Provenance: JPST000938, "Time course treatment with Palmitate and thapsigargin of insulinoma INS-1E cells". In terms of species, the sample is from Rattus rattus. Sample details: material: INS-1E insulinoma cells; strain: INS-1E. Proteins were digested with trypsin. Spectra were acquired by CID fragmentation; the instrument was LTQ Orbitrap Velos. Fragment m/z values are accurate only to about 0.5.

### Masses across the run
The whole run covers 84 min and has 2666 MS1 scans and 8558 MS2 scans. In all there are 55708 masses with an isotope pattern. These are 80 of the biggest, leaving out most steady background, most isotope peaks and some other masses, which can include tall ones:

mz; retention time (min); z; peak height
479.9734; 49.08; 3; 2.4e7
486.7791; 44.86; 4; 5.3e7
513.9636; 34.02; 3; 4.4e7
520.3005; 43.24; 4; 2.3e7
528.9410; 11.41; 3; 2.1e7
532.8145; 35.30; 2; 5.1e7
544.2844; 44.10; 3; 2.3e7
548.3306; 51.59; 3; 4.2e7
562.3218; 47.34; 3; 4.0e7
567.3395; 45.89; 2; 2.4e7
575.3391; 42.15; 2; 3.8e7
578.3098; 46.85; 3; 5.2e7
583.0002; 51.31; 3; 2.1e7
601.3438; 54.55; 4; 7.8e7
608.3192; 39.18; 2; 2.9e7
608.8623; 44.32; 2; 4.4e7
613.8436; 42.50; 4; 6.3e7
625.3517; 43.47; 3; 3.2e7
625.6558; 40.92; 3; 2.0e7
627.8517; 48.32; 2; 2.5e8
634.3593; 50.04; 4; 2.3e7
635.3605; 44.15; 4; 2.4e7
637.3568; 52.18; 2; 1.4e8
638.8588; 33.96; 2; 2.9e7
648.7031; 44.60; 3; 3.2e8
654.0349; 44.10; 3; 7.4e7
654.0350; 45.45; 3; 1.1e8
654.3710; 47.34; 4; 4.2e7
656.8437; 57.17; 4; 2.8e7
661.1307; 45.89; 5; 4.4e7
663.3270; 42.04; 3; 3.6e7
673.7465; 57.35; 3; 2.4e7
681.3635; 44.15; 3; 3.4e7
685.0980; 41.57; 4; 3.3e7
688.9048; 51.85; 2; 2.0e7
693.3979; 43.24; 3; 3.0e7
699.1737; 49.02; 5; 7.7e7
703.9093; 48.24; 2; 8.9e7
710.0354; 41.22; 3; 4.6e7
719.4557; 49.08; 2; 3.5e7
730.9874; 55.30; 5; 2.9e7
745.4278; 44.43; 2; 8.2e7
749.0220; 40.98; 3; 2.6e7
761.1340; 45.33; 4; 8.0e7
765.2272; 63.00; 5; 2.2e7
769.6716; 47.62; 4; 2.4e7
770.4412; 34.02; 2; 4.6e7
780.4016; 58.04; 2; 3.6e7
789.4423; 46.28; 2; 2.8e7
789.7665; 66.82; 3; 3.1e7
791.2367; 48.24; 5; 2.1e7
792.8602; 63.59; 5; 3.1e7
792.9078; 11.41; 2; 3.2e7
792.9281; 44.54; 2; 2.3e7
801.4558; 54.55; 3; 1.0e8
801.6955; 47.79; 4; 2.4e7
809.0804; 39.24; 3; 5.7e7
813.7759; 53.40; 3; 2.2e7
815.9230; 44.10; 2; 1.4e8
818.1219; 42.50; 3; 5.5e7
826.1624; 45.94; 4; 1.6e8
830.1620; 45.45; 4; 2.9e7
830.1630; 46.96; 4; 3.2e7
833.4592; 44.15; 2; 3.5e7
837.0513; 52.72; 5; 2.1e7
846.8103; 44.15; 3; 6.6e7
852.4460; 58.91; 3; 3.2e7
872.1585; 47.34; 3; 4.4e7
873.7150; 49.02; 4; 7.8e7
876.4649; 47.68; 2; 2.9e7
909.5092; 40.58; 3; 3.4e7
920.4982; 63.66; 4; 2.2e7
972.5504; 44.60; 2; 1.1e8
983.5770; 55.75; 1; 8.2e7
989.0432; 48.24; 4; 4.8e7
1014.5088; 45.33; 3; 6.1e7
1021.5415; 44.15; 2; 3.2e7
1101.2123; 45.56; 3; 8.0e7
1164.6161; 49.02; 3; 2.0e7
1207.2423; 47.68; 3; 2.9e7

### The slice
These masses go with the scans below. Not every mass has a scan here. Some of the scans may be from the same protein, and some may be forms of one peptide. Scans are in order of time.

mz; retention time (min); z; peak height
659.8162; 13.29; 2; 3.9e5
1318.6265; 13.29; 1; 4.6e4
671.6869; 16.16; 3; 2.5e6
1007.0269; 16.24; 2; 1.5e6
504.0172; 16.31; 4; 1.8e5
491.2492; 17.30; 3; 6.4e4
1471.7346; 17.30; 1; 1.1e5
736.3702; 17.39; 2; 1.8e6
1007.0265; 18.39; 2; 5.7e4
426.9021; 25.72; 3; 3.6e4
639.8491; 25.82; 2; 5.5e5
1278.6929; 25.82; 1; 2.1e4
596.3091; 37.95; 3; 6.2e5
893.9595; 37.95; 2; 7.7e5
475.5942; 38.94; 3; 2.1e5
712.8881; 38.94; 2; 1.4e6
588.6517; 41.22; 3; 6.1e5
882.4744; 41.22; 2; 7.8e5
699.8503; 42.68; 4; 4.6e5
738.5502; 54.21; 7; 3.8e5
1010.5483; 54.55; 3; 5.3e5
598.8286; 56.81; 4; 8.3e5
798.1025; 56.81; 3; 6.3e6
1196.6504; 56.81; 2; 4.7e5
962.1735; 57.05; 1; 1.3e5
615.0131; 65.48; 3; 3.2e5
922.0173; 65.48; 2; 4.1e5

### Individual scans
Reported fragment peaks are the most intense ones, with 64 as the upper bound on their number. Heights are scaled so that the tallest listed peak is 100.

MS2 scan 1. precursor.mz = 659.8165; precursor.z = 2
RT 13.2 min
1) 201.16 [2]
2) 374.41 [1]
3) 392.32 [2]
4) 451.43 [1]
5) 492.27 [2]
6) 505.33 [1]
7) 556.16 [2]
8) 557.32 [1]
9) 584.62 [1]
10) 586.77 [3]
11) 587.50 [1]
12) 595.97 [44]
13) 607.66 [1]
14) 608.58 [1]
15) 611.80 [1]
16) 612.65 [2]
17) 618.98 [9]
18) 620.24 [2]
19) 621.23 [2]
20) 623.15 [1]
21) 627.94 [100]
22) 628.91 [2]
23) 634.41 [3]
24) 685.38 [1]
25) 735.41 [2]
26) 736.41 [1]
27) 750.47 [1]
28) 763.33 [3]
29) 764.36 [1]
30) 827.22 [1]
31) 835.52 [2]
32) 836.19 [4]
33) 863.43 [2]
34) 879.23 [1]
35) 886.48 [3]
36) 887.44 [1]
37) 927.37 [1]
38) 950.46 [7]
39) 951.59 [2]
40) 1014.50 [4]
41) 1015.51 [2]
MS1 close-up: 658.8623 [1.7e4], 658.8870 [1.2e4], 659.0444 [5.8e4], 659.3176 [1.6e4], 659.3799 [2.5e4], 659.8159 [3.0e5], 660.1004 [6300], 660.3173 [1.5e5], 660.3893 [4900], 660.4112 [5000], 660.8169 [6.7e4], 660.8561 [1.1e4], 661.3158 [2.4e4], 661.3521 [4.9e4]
Rank 1: (itraq8)-SLEEM(ox)SM(ox)R (90%)
From: Myosin XVIIIa (Myo18a, A0A0G2JY08, Rattus norvegicus)
Fragment assignments: 634.41 -> b3 | 763.33 -> b4 | 735.41 -> a4 | 764.36 -> b4 iso1

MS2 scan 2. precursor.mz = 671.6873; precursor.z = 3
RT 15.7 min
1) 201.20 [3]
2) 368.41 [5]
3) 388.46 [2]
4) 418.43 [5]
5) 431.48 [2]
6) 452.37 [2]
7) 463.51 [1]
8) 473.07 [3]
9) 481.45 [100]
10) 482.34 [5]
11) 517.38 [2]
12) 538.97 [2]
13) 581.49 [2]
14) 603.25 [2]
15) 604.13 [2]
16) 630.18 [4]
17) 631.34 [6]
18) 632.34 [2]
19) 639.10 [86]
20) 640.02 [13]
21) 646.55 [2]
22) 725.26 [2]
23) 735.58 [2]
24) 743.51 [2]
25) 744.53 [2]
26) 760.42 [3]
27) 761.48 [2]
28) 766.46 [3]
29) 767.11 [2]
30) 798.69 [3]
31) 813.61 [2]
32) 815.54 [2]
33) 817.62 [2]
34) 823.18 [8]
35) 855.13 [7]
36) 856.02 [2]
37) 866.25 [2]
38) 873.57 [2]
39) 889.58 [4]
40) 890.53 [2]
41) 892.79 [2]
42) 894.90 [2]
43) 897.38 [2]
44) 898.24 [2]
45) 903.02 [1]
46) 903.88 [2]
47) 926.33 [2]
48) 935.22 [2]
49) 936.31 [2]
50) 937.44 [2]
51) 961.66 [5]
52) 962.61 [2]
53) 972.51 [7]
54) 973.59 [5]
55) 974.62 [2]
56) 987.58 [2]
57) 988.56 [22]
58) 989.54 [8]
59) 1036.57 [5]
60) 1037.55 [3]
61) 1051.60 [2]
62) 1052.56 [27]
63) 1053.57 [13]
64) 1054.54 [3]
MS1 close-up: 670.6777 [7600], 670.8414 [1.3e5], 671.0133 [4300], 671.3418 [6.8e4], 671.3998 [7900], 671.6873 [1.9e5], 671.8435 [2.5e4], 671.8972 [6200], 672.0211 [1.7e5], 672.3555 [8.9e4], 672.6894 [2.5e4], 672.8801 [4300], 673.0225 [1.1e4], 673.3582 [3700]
Rank 1: (itraq8)-IM(ox)NEEDPEK(itraq8)QR (98%)
From: PAT complex subunit CCDC47 (Ccdc47, Q5U2X6, Rattus norvegicus)
Fragment assignments: 368.41 -> y3²⁺ | 961.66 -> y5 | 481.45 -> y5²⁺ | 538.97 -> y6²⁺ | 725.26 -> y9²⁺ | 798.69 -> y10²⁺ | 418.43 -> b1 | 937.44 -> b5 | 1052.56 -> b6 | 962.61 -> y5 iso1 | 1053.57 -> b6 iso1

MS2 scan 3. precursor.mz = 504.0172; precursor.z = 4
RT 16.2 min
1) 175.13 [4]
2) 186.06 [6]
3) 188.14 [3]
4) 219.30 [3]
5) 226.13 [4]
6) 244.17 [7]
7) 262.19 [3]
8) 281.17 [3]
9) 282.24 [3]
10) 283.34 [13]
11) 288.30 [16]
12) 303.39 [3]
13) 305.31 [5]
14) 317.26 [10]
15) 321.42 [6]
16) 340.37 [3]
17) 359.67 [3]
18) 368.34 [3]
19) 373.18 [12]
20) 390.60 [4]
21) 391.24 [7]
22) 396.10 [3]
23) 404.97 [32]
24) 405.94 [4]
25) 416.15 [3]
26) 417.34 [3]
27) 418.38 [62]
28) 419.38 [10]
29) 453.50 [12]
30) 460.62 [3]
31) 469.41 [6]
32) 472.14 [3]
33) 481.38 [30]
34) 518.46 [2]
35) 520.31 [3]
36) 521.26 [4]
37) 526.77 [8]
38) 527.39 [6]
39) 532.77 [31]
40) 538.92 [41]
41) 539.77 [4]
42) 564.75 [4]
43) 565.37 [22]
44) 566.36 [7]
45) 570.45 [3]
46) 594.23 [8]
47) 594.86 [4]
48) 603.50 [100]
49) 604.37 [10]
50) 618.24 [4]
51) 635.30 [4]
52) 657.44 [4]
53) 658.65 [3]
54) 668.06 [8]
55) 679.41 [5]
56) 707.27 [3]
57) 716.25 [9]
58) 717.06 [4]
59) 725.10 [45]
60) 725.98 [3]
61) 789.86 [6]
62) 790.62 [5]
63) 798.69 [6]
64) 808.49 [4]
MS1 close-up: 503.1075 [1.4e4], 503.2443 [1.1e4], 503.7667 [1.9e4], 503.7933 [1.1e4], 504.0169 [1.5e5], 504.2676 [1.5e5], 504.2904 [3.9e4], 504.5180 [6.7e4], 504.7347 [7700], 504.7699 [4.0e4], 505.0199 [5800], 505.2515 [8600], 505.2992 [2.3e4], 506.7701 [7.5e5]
Same neutral mass as scan 2, at another charge and at about the same time. Shared peaks include scan 2's b1, y5²⁺, y6²⁺ and y9²⁺.
Rank 1: (itraq8)-IM(ox)NEEDPEK(itraq8)QR (99%)
From: PAT complex subunit CCDC47 (Ccdc47, Q5U2X6, Rattus norvegicus)
Fragment assignments: 175.13 -> y1 | 481.38 -> y5²⁺ | 538.92 -> y6²⁺ | 603.50 -> y7²⁺ | 668.06 -> y8²⁺ | 725.10 -> y9²⁺ | 532.77 -> y10³⁺ | 418.38 -> b1 | 565.37 -> b2 | 283.34 -> b2²⁺ | 679.41 -> b3 | 808.49 -> b4 | 404.97 -> b4²⁺ | 526.77 -> b6²⁺ | 716.25 -> y9-H2O²⁺ or y9-NH3²⁺ | 419.38 -> b1 iso1 | 566.36 -> b2 iso1

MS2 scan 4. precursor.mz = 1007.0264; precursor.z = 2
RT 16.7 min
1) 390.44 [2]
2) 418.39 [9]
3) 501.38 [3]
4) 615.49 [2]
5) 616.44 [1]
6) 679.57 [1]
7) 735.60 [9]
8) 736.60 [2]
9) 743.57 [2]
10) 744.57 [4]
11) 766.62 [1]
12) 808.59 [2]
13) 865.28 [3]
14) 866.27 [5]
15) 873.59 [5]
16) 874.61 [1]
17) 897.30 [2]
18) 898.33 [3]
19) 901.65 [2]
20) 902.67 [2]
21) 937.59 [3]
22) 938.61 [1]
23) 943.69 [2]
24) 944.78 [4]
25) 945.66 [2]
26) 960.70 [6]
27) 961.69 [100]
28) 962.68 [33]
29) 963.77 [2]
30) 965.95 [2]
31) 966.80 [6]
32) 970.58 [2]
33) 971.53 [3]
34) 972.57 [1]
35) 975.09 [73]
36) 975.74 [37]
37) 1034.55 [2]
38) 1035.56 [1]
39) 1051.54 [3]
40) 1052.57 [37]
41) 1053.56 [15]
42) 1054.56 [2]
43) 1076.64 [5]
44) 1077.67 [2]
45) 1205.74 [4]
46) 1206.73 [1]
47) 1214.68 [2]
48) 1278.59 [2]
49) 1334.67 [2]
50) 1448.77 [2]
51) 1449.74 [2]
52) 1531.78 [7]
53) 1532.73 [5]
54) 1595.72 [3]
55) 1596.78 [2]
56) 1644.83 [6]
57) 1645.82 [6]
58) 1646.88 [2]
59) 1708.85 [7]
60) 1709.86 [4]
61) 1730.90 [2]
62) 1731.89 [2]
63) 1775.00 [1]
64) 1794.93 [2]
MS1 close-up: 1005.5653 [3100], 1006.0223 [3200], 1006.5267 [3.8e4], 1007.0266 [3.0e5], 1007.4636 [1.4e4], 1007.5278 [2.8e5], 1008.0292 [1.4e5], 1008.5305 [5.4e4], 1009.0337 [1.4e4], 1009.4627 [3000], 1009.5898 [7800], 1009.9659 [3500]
The same neutral mass as scan 2, at another charge. Recurring here: scan 2's b1, b5, b6 and y5.
Rank 1: (itraq8)-IM(ox)NEEDPEK(itraq8)QR (99%)
From: PAT complex subunit CCDC47 (Ccdc47, Q5U2X6, Rattus norvegicus)
Fragment assignments: 735.60 -> y3 | 961.69 -> y5 | 1076.64 -> y6 | 1205.74 -> y7 | 1448.77 -> y9 | 1595.72 -> y10 | 418.39 -> b1 | 808.59 -> b4 | 937.59 -> b5 | 1052.57 -> b6 | 943.69 -> y5-H2O | 944.78 -> y5-NH3 | 1034.55 -> b6-H2O | 736.60 -> y3 iso1 | 938.61 -> b5 iso1 | 945.66 -> y5-NH3 iso1 | 962.68 -> y5 iso1 | 1053.56 -> b6 iso1 | 1077.67 -> y6 iso1 | 1206.73 -> y7 iso1 | 1449.74 -> y9 iso1 | 1596.78 -> y10 iso1

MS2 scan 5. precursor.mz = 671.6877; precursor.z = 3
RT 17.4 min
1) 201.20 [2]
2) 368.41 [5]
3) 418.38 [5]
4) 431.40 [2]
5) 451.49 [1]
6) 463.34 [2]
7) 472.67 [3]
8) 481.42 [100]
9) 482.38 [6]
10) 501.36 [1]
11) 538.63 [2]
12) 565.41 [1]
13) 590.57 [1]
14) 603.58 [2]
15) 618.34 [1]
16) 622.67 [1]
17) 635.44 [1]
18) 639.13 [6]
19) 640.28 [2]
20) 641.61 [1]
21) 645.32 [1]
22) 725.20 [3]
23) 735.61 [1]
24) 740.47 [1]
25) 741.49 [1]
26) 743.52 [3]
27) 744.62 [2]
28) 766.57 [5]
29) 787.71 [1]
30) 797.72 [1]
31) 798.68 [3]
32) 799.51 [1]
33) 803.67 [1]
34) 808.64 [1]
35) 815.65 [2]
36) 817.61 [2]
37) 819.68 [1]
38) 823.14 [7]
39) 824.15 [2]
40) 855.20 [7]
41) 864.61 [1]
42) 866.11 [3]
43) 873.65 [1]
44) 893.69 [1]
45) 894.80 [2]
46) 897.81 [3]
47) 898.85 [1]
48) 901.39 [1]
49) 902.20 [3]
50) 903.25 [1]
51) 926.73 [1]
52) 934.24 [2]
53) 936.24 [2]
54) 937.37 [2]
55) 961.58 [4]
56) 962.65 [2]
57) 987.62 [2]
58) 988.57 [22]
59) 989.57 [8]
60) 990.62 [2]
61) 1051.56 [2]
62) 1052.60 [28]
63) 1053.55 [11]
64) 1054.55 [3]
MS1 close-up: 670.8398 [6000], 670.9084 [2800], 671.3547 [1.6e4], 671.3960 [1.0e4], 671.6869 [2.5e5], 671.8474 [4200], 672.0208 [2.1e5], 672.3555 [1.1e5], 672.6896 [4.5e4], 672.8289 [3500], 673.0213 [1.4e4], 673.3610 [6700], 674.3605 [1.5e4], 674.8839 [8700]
The same precursor as scan 2, but 2 min later. Shared peaks include scan 2's b1, b5, b6, y3²⁺, y5, y5²⁺, y9²⁺ and y10²⁺.
Rank 1: (itraq8)-IM(ox)NEEDPEK(itraq8)QR (99%)
From: PAT complex subunit CCDC47 (Ccdc47, Q5U2X6, Rattus norvegicus)
Fragment assignments: 368.41 -> y3²⁺ | 961.58 -> y5 | 481.42 -> y5²⁺ | 725.20 -> y9²⁺ | 798.68 -> y10²⁺ | 418.38 -> b1 | 937.37 -> b5 | 1052.60 -> b6 | 962.65 -> y5 iso1 | 1053.55 -> b6 iso1

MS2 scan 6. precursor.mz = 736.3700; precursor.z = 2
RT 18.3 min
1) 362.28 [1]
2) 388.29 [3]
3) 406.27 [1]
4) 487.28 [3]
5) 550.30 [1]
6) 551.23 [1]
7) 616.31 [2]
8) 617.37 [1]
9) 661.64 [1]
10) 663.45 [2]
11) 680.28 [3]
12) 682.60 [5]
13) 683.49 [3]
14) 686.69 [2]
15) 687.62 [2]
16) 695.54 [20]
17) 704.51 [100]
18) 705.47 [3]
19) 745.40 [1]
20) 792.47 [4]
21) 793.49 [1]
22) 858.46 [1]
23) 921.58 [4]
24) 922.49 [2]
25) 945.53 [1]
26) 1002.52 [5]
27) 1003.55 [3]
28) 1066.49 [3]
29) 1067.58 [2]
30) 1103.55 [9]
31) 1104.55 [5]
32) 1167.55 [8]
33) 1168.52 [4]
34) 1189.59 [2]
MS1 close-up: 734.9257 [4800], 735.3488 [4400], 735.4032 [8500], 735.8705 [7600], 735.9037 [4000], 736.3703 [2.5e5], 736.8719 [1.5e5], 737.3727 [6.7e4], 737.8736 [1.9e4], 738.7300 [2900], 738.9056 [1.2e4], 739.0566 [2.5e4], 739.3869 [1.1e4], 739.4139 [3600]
Rank 1: (itraq8)-TGSLEEM(ox)TQR (90%)
From: Microtubule-actin cross-linking factor 1 (Macf1, D3ZHV2, Rattus norvegicus)
Fragment assignments: 680.28 -> y5 | 1066.49 -> y9 | 406.27 -> b1 | 550.30 -> b3 | 792.47 -> b5 | 921.58 -> b6 | 793.49 -> b5 iso1 | 1067.58 -> y9 iso1

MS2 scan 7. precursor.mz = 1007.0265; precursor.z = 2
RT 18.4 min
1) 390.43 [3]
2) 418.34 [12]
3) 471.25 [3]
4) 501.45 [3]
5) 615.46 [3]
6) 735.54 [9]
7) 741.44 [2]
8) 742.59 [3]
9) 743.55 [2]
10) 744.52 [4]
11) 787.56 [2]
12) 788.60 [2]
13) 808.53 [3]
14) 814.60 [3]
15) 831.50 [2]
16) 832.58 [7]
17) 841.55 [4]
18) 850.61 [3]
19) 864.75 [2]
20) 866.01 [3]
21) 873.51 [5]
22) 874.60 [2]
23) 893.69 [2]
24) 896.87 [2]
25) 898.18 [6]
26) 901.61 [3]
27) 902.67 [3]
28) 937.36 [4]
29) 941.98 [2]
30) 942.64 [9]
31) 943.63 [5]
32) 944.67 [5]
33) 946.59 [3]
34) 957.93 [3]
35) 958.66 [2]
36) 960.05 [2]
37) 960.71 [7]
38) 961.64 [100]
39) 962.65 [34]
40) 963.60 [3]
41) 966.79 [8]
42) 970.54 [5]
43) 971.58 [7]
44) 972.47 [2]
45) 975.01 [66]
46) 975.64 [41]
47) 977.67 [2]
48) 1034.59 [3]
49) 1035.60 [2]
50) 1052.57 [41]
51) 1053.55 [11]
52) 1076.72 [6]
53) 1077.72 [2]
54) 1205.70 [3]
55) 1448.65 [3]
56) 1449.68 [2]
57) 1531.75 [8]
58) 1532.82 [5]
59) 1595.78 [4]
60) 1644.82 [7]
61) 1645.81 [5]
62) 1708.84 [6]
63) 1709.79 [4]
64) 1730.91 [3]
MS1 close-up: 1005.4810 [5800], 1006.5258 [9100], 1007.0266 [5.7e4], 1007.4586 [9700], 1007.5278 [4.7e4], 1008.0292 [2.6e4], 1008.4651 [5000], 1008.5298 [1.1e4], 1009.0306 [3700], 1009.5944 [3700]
The same precursor as scan 4, but 2 min later. The peaks in common include scan 4's b1, b4, b6, y3, y5, y6, y7 and y10.
Rank 1: (itraq8)-IM(ox)NEEDPEK(itraq8)QR (99%)
From: PAT complex subunit CCDC47 (Ccdc47, Q5U2X6, Rattus norvegicus)
Fragment assignments: 735.54 -> y3 | 961.64 -> y5 | 1076.72 -> y6 | 1205.70 -> y7 | 1595.78 -> y10 | 418.34 -> b1 | 808.53 -> b4 | 1052.57 -> b6 | 1034.59 -> b6-H2O | 390.43 -> a1 | 962.65 -> y5 iso1 | 1053.55 -> b6 iso1 | 1077.72 -> y6 iso1

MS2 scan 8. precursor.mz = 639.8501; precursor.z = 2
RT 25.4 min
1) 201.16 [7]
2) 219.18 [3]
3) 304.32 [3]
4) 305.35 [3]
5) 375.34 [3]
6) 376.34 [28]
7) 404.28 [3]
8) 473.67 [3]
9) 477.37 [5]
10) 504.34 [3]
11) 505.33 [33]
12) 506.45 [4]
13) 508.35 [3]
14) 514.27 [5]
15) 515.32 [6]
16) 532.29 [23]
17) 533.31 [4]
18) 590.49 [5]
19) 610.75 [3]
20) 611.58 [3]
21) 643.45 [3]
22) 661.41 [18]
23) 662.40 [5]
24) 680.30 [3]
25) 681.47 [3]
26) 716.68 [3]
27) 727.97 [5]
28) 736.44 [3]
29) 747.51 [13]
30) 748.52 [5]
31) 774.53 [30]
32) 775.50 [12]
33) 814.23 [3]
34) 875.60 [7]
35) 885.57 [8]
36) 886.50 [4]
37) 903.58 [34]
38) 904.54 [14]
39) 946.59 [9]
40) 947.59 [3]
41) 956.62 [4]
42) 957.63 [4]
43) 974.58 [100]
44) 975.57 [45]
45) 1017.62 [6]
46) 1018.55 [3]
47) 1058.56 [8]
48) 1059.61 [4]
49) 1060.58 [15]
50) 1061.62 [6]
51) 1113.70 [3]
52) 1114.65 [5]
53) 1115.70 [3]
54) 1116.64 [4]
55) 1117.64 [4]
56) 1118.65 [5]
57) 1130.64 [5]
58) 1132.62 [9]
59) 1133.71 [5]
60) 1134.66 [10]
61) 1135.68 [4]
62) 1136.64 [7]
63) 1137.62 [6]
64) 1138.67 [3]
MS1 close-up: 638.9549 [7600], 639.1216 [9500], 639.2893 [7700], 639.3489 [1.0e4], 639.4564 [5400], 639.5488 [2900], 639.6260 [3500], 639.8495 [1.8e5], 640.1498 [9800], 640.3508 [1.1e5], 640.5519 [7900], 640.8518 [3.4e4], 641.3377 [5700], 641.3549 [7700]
Rank 1: (itraq8)-AEIEQAASR (99%)
From: Thioredoxin domain containing 11 (Txndc11, B2RYB1, Rattus norvegicus)
Fragment assignments: 404.28 -> y4 | 532.29 -> y5 | 661.41 -> y6 | 774.53 -> y7 | 903.58 -> y8 | 376.34 -> b1 | 505.33 -> b2 | 747.51 -> b4 | 875.60 -> b5 | 946.59 -> b6 | 1017.62 -> b7 | 514.27 -> y5-H2O | 515.32 -> y5-NH3 | 643.45 -> y6-H2O | 885.57 -> y8-H2O | 477.37 -> a2 | 590.49 -> a3 | 506.45 -> b2 iso1 | 533.31 -> y5 iso1 | 662.40 -> y6 iso1 | 748.52 -> b4 iso1 | 775.50 -> y7 iso1 | 904.54 -> y8 iso1 | 947.59 -> b6 iso1 | 1018.55 -> b7 iso1

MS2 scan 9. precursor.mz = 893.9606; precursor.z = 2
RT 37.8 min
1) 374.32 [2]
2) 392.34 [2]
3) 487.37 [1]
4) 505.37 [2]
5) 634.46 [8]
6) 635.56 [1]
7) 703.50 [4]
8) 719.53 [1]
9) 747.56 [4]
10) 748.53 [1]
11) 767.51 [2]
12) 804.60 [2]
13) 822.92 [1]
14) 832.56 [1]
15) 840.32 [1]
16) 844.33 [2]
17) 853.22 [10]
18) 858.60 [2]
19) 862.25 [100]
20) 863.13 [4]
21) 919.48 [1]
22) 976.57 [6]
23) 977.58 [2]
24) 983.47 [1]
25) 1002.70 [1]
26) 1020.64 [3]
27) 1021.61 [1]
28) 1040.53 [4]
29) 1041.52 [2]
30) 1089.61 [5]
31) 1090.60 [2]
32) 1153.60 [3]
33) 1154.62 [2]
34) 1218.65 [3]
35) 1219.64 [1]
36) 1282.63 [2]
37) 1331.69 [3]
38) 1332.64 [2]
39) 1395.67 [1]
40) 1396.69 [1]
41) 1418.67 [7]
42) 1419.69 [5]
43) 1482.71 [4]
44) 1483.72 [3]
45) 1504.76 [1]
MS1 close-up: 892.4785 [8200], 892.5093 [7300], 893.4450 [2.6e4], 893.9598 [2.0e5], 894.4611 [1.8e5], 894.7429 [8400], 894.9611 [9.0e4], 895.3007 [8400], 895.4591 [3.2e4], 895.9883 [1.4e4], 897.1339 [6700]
Rank 1: (itraq8)-SLELGSEGTTSVM(ox)R (90%)
From: 5-azacytidine induced gene 1 (Predicted), isoform CRA_a (Cep131, A6HLA8, Rattus norvegicus)
Fragment assignments: 767.51 -> y7 | 1040.53 -> y10 | 1153.60 -> y11 | 392.34 -> b1 | 634.46 -> b3 | 747.56 -> b4 | 804.60 -> b5 | 1020.64 -> b7 | 635.56 -> b3 iso1 | 748.53 -> b4 iso1 | 1021.61 -> b7 iso1 | 1041.52 -> y10 iso1 | 1154.62 -> y11 iso1

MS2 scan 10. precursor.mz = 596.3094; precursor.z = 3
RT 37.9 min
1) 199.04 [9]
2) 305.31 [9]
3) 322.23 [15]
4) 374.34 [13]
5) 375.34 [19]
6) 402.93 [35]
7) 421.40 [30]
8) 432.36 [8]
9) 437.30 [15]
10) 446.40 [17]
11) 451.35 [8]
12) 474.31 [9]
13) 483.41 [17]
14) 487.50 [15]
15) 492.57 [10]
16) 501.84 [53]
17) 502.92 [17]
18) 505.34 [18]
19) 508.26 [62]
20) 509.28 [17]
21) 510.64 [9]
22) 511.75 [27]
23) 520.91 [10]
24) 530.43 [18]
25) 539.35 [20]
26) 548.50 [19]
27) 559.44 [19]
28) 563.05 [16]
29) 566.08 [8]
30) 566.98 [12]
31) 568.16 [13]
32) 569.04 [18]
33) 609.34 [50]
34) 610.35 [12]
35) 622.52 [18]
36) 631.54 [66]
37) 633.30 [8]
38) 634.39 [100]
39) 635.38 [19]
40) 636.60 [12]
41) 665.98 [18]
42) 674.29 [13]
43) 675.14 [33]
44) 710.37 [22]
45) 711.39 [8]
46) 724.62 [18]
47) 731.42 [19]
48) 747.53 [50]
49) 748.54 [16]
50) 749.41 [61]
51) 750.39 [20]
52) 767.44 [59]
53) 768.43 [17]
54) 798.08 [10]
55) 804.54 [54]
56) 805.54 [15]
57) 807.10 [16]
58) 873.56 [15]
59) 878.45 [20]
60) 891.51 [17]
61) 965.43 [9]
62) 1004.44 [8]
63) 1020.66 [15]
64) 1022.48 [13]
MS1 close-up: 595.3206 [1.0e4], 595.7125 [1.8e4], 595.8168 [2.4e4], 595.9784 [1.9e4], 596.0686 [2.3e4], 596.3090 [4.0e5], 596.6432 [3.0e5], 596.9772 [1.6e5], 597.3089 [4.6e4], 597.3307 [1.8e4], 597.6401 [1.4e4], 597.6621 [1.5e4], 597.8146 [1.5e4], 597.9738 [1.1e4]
The same neutral mass as scan 9, at another charge and at about the same time. Recurring here: scan 9's b3, b4, b5, b7 and y7.
Rank 1: (itraq8)-SLELGSEGTTSVM(ox)R (99%)
From: 5-azacytidine induced gene 1 (Predicted), isoform CRA_a (Cep131, A6HLA8, Rattus norvegicus)
Fragment assignments: 322.23 -> y2 | 421.40 -> y3 | 508.26 -> y4 | 609.34 -> y5 | 305.31 -> y5²⁺ | 710.37 -> y6 | 767.44 -> y7 | 492.57 -> y9²⁺ | 520.91 -> y10²⁺ | 505.34 -> b2 | 634.39 -> b3 | 747.53 -> b4 | 804.54 -> b5 | 402.93 -> b5²⁺ | 891.51 -> b6 | 1020.66 -> b7 | 539.35 -> b8²⁺ | 807.10 -> b13²⁺ | 873.56 -> b6-H2O | 501.84 -> b7-H2O²⁺ | 530.43 -> b8-H2O²⁺ | 631.54 -> b10-H2O²⁺ | 675.14 -> b11-H2O²⁺ | 798.08 -> b13-H2O²⁺ | 509.28 -> y4 iso1 | 610.35 -> y5 iso1 | 635.38 -> b3 iso1 | 711.39 -> y6 iso1 | 748.54 -> b4 iso1 | 768.43 -> y7 iso1 | 805.54 -> b5 iso1

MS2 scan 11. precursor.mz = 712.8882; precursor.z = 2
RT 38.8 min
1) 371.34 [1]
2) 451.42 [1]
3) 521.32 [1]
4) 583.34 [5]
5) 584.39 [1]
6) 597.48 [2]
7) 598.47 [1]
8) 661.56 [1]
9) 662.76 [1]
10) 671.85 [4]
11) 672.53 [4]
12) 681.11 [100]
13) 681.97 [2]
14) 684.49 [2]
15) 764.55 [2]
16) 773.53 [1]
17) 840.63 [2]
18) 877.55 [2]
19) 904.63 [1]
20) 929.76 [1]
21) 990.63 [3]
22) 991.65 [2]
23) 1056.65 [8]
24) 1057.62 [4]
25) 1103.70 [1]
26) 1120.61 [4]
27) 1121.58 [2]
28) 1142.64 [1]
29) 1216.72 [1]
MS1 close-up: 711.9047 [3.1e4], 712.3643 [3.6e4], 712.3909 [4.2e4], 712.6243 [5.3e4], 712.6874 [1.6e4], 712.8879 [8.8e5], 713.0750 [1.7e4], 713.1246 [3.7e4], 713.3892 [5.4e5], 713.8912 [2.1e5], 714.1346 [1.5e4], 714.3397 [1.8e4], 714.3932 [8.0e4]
Rank 1: (itraq8)-SENELILM(ox)R (90%)
From: RUN and FYVE domain containing 2 (Rufy2, A0A0G2K4D6, Rattus norvegicus)
Fragment assignments: 764.55 -> b4 | 877.55 -> b5 | 990.63 -> b6 | 1103.70 -> b7 | 991.65 -> b6 iso1

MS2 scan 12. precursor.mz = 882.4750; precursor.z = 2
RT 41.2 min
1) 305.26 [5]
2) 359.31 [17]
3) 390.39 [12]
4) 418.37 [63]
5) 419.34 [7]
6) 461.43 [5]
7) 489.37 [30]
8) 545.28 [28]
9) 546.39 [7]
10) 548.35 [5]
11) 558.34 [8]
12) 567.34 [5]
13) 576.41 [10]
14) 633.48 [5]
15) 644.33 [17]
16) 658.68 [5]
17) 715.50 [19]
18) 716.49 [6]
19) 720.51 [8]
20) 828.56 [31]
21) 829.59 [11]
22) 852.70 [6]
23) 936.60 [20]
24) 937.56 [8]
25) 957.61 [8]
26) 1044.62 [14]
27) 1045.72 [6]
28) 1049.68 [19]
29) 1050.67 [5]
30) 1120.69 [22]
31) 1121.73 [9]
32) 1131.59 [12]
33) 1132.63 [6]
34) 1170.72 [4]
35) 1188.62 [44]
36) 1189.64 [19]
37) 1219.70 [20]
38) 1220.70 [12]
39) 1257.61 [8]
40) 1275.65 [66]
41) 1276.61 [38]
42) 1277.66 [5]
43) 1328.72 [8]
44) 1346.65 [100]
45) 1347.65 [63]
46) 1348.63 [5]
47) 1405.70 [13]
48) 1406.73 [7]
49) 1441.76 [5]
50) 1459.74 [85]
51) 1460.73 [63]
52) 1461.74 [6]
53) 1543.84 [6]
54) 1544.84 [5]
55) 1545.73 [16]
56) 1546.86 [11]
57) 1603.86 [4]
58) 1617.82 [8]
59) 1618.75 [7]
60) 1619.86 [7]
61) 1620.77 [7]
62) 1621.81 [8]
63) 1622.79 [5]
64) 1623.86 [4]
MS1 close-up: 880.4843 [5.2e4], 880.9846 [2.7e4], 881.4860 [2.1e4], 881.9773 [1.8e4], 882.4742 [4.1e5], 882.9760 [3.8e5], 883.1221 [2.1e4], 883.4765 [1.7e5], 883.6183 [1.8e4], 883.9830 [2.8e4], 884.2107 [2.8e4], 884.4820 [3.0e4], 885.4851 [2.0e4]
Rank 1: (itraq8)-LASGSSELAVGESPR (99%)
From: Sorting nexin 7 (Snx7, F7EXP7, Rattus norvegicus)
Fragment assignments: 359.31 -> y3 | 545.28 -> y5 | 644.33 -> y6 | 715.50 -> y7 | 828.56 -> y8 | 957.61 -> y9 | 1044.62 -> y10 | 1131.59 -> y11 | 1188.62 -> y12 | 1275.65 -> y13 | 1346.65 -> y14 | 418.37 -> b1 | 489.37 -> b2 | 576.41 -> b3 | 633.48 -> b4 | 720.51 -> b5 | 936.60 -> b7 | 1049.68 -> b8 | 1120.69 -> b9 | 1219.70 -> b10 | 1405.70 -> b12 | 1170.72 -> y12-H2O | 1257.61 -> y13-H2O | 1328.72 -> y14-H2O | 558.34 -> b3-H2O | 390.39 -> a1 | 461.43 -> a2 | 548.35 -> a3 | 419.34 -> b1 iso1 | 546.39 -> y5 iso1 | 716.49 -> y7 iso1 | 829.59 -> y8 iso1 | 937.56 -> b7 iso1 | 1045.72 -> y10 iso1 | 1050.67 -> b8 iso1 | 1121.73 -> b9 iso1 | 1132.63 -> y11 iso1 | 1189.64 -> y12 iso1 | 1220.70 -> b10 iso1 | 1276.61 -> y13 iso1 | 1347.65 -> y14 iso1 | 1406.73 -> b12 iso1

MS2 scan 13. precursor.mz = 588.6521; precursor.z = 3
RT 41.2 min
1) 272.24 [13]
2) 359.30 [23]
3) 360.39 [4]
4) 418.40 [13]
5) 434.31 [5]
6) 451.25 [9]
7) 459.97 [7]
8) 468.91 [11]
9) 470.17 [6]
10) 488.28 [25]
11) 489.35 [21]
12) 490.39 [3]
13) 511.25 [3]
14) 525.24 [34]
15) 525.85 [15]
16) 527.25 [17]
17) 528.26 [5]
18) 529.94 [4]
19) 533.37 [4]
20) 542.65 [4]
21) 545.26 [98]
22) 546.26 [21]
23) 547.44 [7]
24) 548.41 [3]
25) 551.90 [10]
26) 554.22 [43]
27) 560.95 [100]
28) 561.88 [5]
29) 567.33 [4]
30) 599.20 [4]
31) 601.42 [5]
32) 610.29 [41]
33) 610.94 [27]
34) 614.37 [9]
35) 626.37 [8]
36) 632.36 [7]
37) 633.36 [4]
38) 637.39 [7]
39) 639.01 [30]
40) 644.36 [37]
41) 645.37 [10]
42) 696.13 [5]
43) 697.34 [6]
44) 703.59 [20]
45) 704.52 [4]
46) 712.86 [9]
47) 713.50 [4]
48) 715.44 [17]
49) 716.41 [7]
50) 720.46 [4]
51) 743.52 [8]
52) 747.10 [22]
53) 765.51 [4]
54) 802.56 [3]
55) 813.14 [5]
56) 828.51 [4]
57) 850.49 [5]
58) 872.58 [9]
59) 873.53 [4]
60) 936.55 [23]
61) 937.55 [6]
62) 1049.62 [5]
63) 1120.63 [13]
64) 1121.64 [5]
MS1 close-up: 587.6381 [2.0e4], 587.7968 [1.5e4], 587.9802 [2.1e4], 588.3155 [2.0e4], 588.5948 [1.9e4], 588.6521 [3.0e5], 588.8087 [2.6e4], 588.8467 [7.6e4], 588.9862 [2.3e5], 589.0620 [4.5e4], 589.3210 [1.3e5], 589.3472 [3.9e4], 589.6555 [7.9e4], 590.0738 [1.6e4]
Same neutral mass as scan 12, at another charge and at about the same time. Recurring here: that scan's b7, b8, b9, y3, y5, y6, y7 and y8.
Rank 1: (itraq8)-LASGSSELAVGESPR (99%)
From: Sorting nexin 7 (Snx7, F7EXP7, Rattus norvegicus)
Fragment assignments: 272.24 -> y2 | 359.30 -> y3 | 488.28 -> y4 | 545.26 -> y5 | 644.36 -> y6 | 715.44 -> y7 | 828.51 -> y8 | 418.40 -> b1 | 720.46 -> b5 | 936.55 -> b7 | 468.91 -> b7²⁺ | 1049.62 -> b8 | 525.24 -> b8²⁺ | 1120.63 -> b9 | 560.95 -> b9²⁺ | 610.29 -> b10²⁺ | 639.01 -> b11²⁺ | 703.59 -> b12²⁺ | 747.10 -> b13²⁺ | 527.25 -> y5-H2O | 626.37 -> y6-H2O | 551.90 -> b9-H2O²⁺ | 601.42 -> b10-H2O²⁺ | 360.39 -> y3 iso1 | 546.26 -> y5 iso1 | 645.37 -> y6 iso1 | 716.41 -> y7 iso1 | 937.55 -> b7 iso1 | 1121.64 -> b9 iso1

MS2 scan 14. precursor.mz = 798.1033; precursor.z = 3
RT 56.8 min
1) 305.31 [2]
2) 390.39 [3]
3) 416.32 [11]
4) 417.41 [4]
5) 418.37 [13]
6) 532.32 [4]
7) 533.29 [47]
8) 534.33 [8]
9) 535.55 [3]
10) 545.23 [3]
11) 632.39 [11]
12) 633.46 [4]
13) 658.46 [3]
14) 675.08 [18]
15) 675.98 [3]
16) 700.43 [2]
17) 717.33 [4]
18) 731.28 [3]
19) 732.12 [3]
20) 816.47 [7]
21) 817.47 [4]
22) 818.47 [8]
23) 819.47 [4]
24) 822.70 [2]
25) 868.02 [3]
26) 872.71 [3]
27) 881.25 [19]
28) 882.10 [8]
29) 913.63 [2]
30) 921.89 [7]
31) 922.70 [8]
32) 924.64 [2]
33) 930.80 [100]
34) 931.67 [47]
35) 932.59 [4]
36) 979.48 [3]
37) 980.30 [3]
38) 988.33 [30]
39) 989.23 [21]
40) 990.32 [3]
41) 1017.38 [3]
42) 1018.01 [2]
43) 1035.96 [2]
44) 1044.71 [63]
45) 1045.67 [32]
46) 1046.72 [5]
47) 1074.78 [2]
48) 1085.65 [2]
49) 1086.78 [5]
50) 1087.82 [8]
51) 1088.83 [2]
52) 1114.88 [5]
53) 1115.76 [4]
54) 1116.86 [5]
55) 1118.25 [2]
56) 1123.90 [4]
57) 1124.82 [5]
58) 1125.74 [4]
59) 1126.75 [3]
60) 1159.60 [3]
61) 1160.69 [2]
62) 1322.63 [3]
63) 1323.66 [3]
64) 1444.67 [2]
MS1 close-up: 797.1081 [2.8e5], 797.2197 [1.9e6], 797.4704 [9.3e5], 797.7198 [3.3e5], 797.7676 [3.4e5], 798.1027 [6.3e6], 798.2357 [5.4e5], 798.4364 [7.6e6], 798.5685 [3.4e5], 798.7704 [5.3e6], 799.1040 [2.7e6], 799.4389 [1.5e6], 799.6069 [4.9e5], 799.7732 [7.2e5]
Rank 1: (itraq8)-IDVPANRYDLLC(cam)LEGLAR (99%)
From: Phenylalanine--tRNA ligase beta subunit (Farsb, Q68FT7, Rattus norvegicus)
Fragment assignments: 416.32 -> y4 | 545.23 -> y5 | 658.46 -> y6 | 818.47 -> y7 | 1044.71 -> y9 | 1159.60 -> y10 | 1322.63 -> y11 | 881.25 -> y15²⁺ | 930.80 -> y16²⁺ | 988.33 -> y17²⁺ | 418.37 -> b1 | 533.29 -> b2 | 632.39 -> b3 | 675.08 -> b9²⁺ | 868.02 -> b12²⁺ | 913.63 -> y8-H2O | 390.39 -> a1 | 417.41 -> y4 iso1 | 534.33 -> b2 iso1 | 633.46 -> b3 iso1 | 819.47 -> y7 iso1 | 1045.67 -> y9 iso1 | 1160.69 -> y10 iso1 | 1323.66 -> y11 iso1

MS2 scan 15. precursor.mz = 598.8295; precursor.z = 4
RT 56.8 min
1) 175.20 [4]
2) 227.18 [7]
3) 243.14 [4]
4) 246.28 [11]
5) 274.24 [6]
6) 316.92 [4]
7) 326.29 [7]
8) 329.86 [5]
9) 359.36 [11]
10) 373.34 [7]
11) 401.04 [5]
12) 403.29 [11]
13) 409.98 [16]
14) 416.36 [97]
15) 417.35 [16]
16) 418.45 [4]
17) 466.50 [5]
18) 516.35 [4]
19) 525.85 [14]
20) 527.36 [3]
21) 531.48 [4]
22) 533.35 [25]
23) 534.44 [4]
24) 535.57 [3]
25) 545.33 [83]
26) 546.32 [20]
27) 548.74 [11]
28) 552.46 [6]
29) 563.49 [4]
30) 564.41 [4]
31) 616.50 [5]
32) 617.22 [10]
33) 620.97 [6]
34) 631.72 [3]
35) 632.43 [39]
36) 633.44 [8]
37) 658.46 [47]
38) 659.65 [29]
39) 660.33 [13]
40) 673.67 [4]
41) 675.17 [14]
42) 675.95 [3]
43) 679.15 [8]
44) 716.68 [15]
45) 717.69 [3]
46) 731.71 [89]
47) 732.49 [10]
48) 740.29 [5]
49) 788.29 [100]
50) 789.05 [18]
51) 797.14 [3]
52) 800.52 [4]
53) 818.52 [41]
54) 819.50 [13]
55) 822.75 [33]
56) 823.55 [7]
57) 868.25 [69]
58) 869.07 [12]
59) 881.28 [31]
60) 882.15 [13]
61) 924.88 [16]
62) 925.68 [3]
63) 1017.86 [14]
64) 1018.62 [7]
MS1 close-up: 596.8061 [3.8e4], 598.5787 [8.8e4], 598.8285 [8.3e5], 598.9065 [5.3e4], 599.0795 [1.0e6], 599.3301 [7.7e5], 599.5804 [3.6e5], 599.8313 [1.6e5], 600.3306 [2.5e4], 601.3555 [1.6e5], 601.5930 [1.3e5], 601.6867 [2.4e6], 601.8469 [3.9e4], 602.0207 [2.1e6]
The same neutral mass as scan 14, in a different charge state and at about the same time. Shared peaks include scan 14's b3, b9²⁺, b12²⁺, y4, y5, y6, y7 and y15²⁺.
Rank 1: (itraq8)-IDVPANRYDLLC(cam)LEGLAR (99%)
From: Phenylalanine--tRNA ligase beta subunit (Farsb, Q68FT7, Rattus norvegicus)
Fragment assignments: 175.20 -> y1 | 246.28 -> y2 | 359.36 -> y3 | 416.36 -> y4 | 545.33 -> y5 | 658.46 -> y6 | 329.86 -> y6²⁺ | 818.52 -> y7 | 409.98 -> y7²⁺ | 466.50 -> y8²⁺ | 797.14 -> y13²⁺ | 881.28 -> y15²⁺ | 533.35 -> b2 | 632.43 -> b3 | 800.52 -> b5 | 675.17 -> b9²⁺ | 731.71 -> b10²⁺ | 788.29 -> b11²⁺ | 868.25 -> b12²⁺ | 924.88 -> b13²⁺ | 1017.86 -> b15²⁺ | 527.36 -> y5-H2O | 417.35 -> y4 iso1 | 534.44 -> b2 iso1 | 546.32 -> y5 iso1 | 633.44 -> b3 iso1 | 819.50 -> y7 iso1

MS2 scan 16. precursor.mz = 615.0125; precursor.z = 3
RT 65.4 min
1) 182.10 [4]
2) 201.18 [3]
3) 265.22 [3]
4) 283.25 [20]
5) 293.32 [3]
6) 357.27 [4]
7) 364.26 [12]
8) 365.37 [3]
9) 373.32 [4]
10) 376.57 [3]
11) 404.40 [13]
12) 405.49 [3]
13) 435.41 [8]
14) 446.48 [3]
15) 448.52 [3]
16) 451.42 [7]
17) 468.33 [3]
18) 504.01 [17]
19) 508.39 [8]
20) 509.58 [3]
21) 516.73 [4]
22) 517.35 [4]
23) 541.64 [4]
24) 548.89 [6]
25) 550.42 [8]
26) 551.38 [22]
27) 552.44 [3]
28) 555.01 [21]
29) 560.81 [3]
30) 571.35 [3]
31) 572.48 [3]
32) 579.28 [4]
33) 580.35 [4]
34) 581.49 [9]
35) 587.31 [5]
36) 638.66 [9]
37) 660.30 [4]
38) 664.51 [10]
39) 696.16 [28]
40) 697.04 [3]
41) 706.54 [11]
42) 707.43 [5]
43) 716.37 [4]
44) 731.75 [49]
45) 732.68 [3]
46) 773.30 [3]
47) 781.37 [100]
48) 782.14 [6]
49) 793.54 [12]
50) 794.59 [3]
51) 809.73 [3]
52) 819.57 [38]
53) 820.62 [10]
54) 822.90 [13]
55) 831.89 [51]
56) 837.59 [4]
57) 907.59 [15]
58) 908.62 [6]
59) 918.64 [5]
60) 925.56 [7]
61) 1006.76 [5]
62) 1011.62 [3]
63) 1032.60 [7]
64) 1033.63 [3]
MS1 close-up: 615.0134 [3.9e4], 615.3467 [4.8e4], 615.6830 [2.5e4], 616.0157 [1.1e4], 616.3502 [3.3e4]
Rank 1: (itraq8)-VFLENVIRDAVTY (99%)
From: Histone H4 (H4c2, P62804, Rattus norvegicus)
Fragment assignments: 182.10 -> y1 | 283.25 -> y2 | 837.59 -> y7 | 404.40 -> b1 | 551.38 -> b2 | 664.51 -> b3 | 793.54 -> b4 | 907.59 -> b5 | 1006.76 -> b6 | 504.01 -> b6²⁺ | 638.66 -> b8²⁺ | 696.16 -> b9²⁺ | 731.75 -> b10²⁺ | 781.37 -> b11²⁺ | 831.89 -> b12²⁺ | 265.22 -> y2-H2O | 364.26 -> y3-H2O | 1032.60 -> y9-H2O | 581.49 -> y10-H2O²⁺ | 365.37 -> y3-H2O iso1 | 405.49 -> b1 iso1 | 552.44 -> b2 iso1 | 794.59 -> b4 iso1 | 908.62 -> b5 iso1

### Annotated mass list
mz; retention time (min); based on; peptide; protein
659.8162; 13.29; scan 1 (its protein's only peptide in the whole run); (itraq8)-SLEEM(ox)SM(ox)R; Myo18a (rests on one peptide)
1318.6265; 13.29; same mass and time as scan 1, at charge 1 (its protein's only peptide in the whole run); (itraq8)-SLEEM(ox)SM(ox)R; Myo18a (rests on one peptide)
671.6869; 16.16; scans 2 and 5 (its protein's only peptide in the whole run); (itraq8)-IM(ox)NEEDPEK(itraq8)QR; Ccdc47 (rests on one peptide)
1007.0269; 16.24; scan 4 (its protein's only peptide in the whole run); (itraq8)-IM(ox)NEEDPEK(itraq8)QR; Ccdc47 (rests on one peptide)
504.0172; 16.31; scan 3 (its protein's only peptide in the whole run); (itraq8)-IM(ox)NEEDPEK(itraq8)QR; Ccdc47 (rests on one peptide)
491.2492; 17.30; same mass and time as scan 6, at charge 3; (itraq8)-TGSLEEM(ox)TQR; Macf1
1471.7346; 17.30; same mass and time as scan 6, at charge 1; (itraq8)-TGSLEEM(ox)TQR; Macf1
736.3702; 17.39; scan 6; (itraq8)-TGSLEEM(ox)TQR; Macf1
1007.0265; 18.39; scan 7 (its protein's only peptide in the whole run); (itraq8)-IM(ox)NEEDPEK(itraq8)QR; Ccdc47 (rests on one peptide)
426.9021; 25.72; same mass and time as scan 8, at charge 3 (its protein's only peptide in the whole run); (itraq8)-AEIEQAASR; Txndc11 (rests on one peptide)
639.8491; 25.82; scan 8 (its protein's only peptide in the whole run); (itraq8)-AEIEQAASR; Txndc11 (rests on one peptide)
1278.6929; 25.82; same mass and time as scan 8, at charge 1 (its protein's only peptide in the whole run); (itraq8)-AEIEQAASR; Txndc11 (rests on one peptide)
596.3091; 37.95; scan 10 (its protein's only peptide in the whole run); (itraq8)-SLELGSEGTTSVM(ox)R; Cep131 (rests on one peptide)
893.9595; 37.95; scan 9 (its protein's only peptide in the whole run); (itraq8)-SLELGSEGTTSVM(ox)R; Cep131 (rests on one peptide)
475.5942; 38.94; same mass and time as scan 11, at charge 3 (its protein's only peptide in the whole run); (itraq8)-SENELILM(ox)R; Rufy2 (rests on one peptide)
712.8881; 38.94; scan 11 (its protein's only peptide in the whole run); (itraq8)-SENELILM(ox)R; Rufy2 (rests on one peptide)
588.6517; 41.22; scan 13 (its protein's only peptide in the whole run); (itraq8)-LASGSSELAVGESPR; Snx7 (rests on one peptide)
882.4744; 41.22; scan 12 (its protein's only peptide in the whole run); (itraq8)-LASGSSELAVGESPR; Snx7 (rests on one peptide)
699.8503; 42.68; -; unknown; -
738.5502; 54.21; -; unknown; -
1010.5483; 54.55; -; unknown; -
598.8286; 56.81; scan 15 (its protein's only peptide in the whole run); (itraq8)-IDVPANRYDLLC(cam)LEGLAR; Farsb (rests on one peptide)
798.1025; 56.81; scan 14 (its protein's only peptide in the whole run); (itraq8)-IDVPANRYDLLC(cam)LEGLAR; Farsb (rests on one peptide)
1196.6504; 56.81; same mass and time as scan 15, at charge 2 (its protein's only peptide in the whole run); (itraq8)-IDVPANRYDLLC(cam)LEGLAR; Farsb (rests on one peptide)
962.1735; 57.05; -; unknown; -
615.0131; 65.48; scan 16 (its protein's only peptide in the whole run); (itraq8)-VFLENVIRDAVTY; H4c2 (rests on one peptide)
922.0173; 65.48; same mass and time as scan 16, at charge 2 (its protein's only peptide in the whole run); (itraq8)-VFLENVIRDAVTY; H4c2 (rests on one peptide)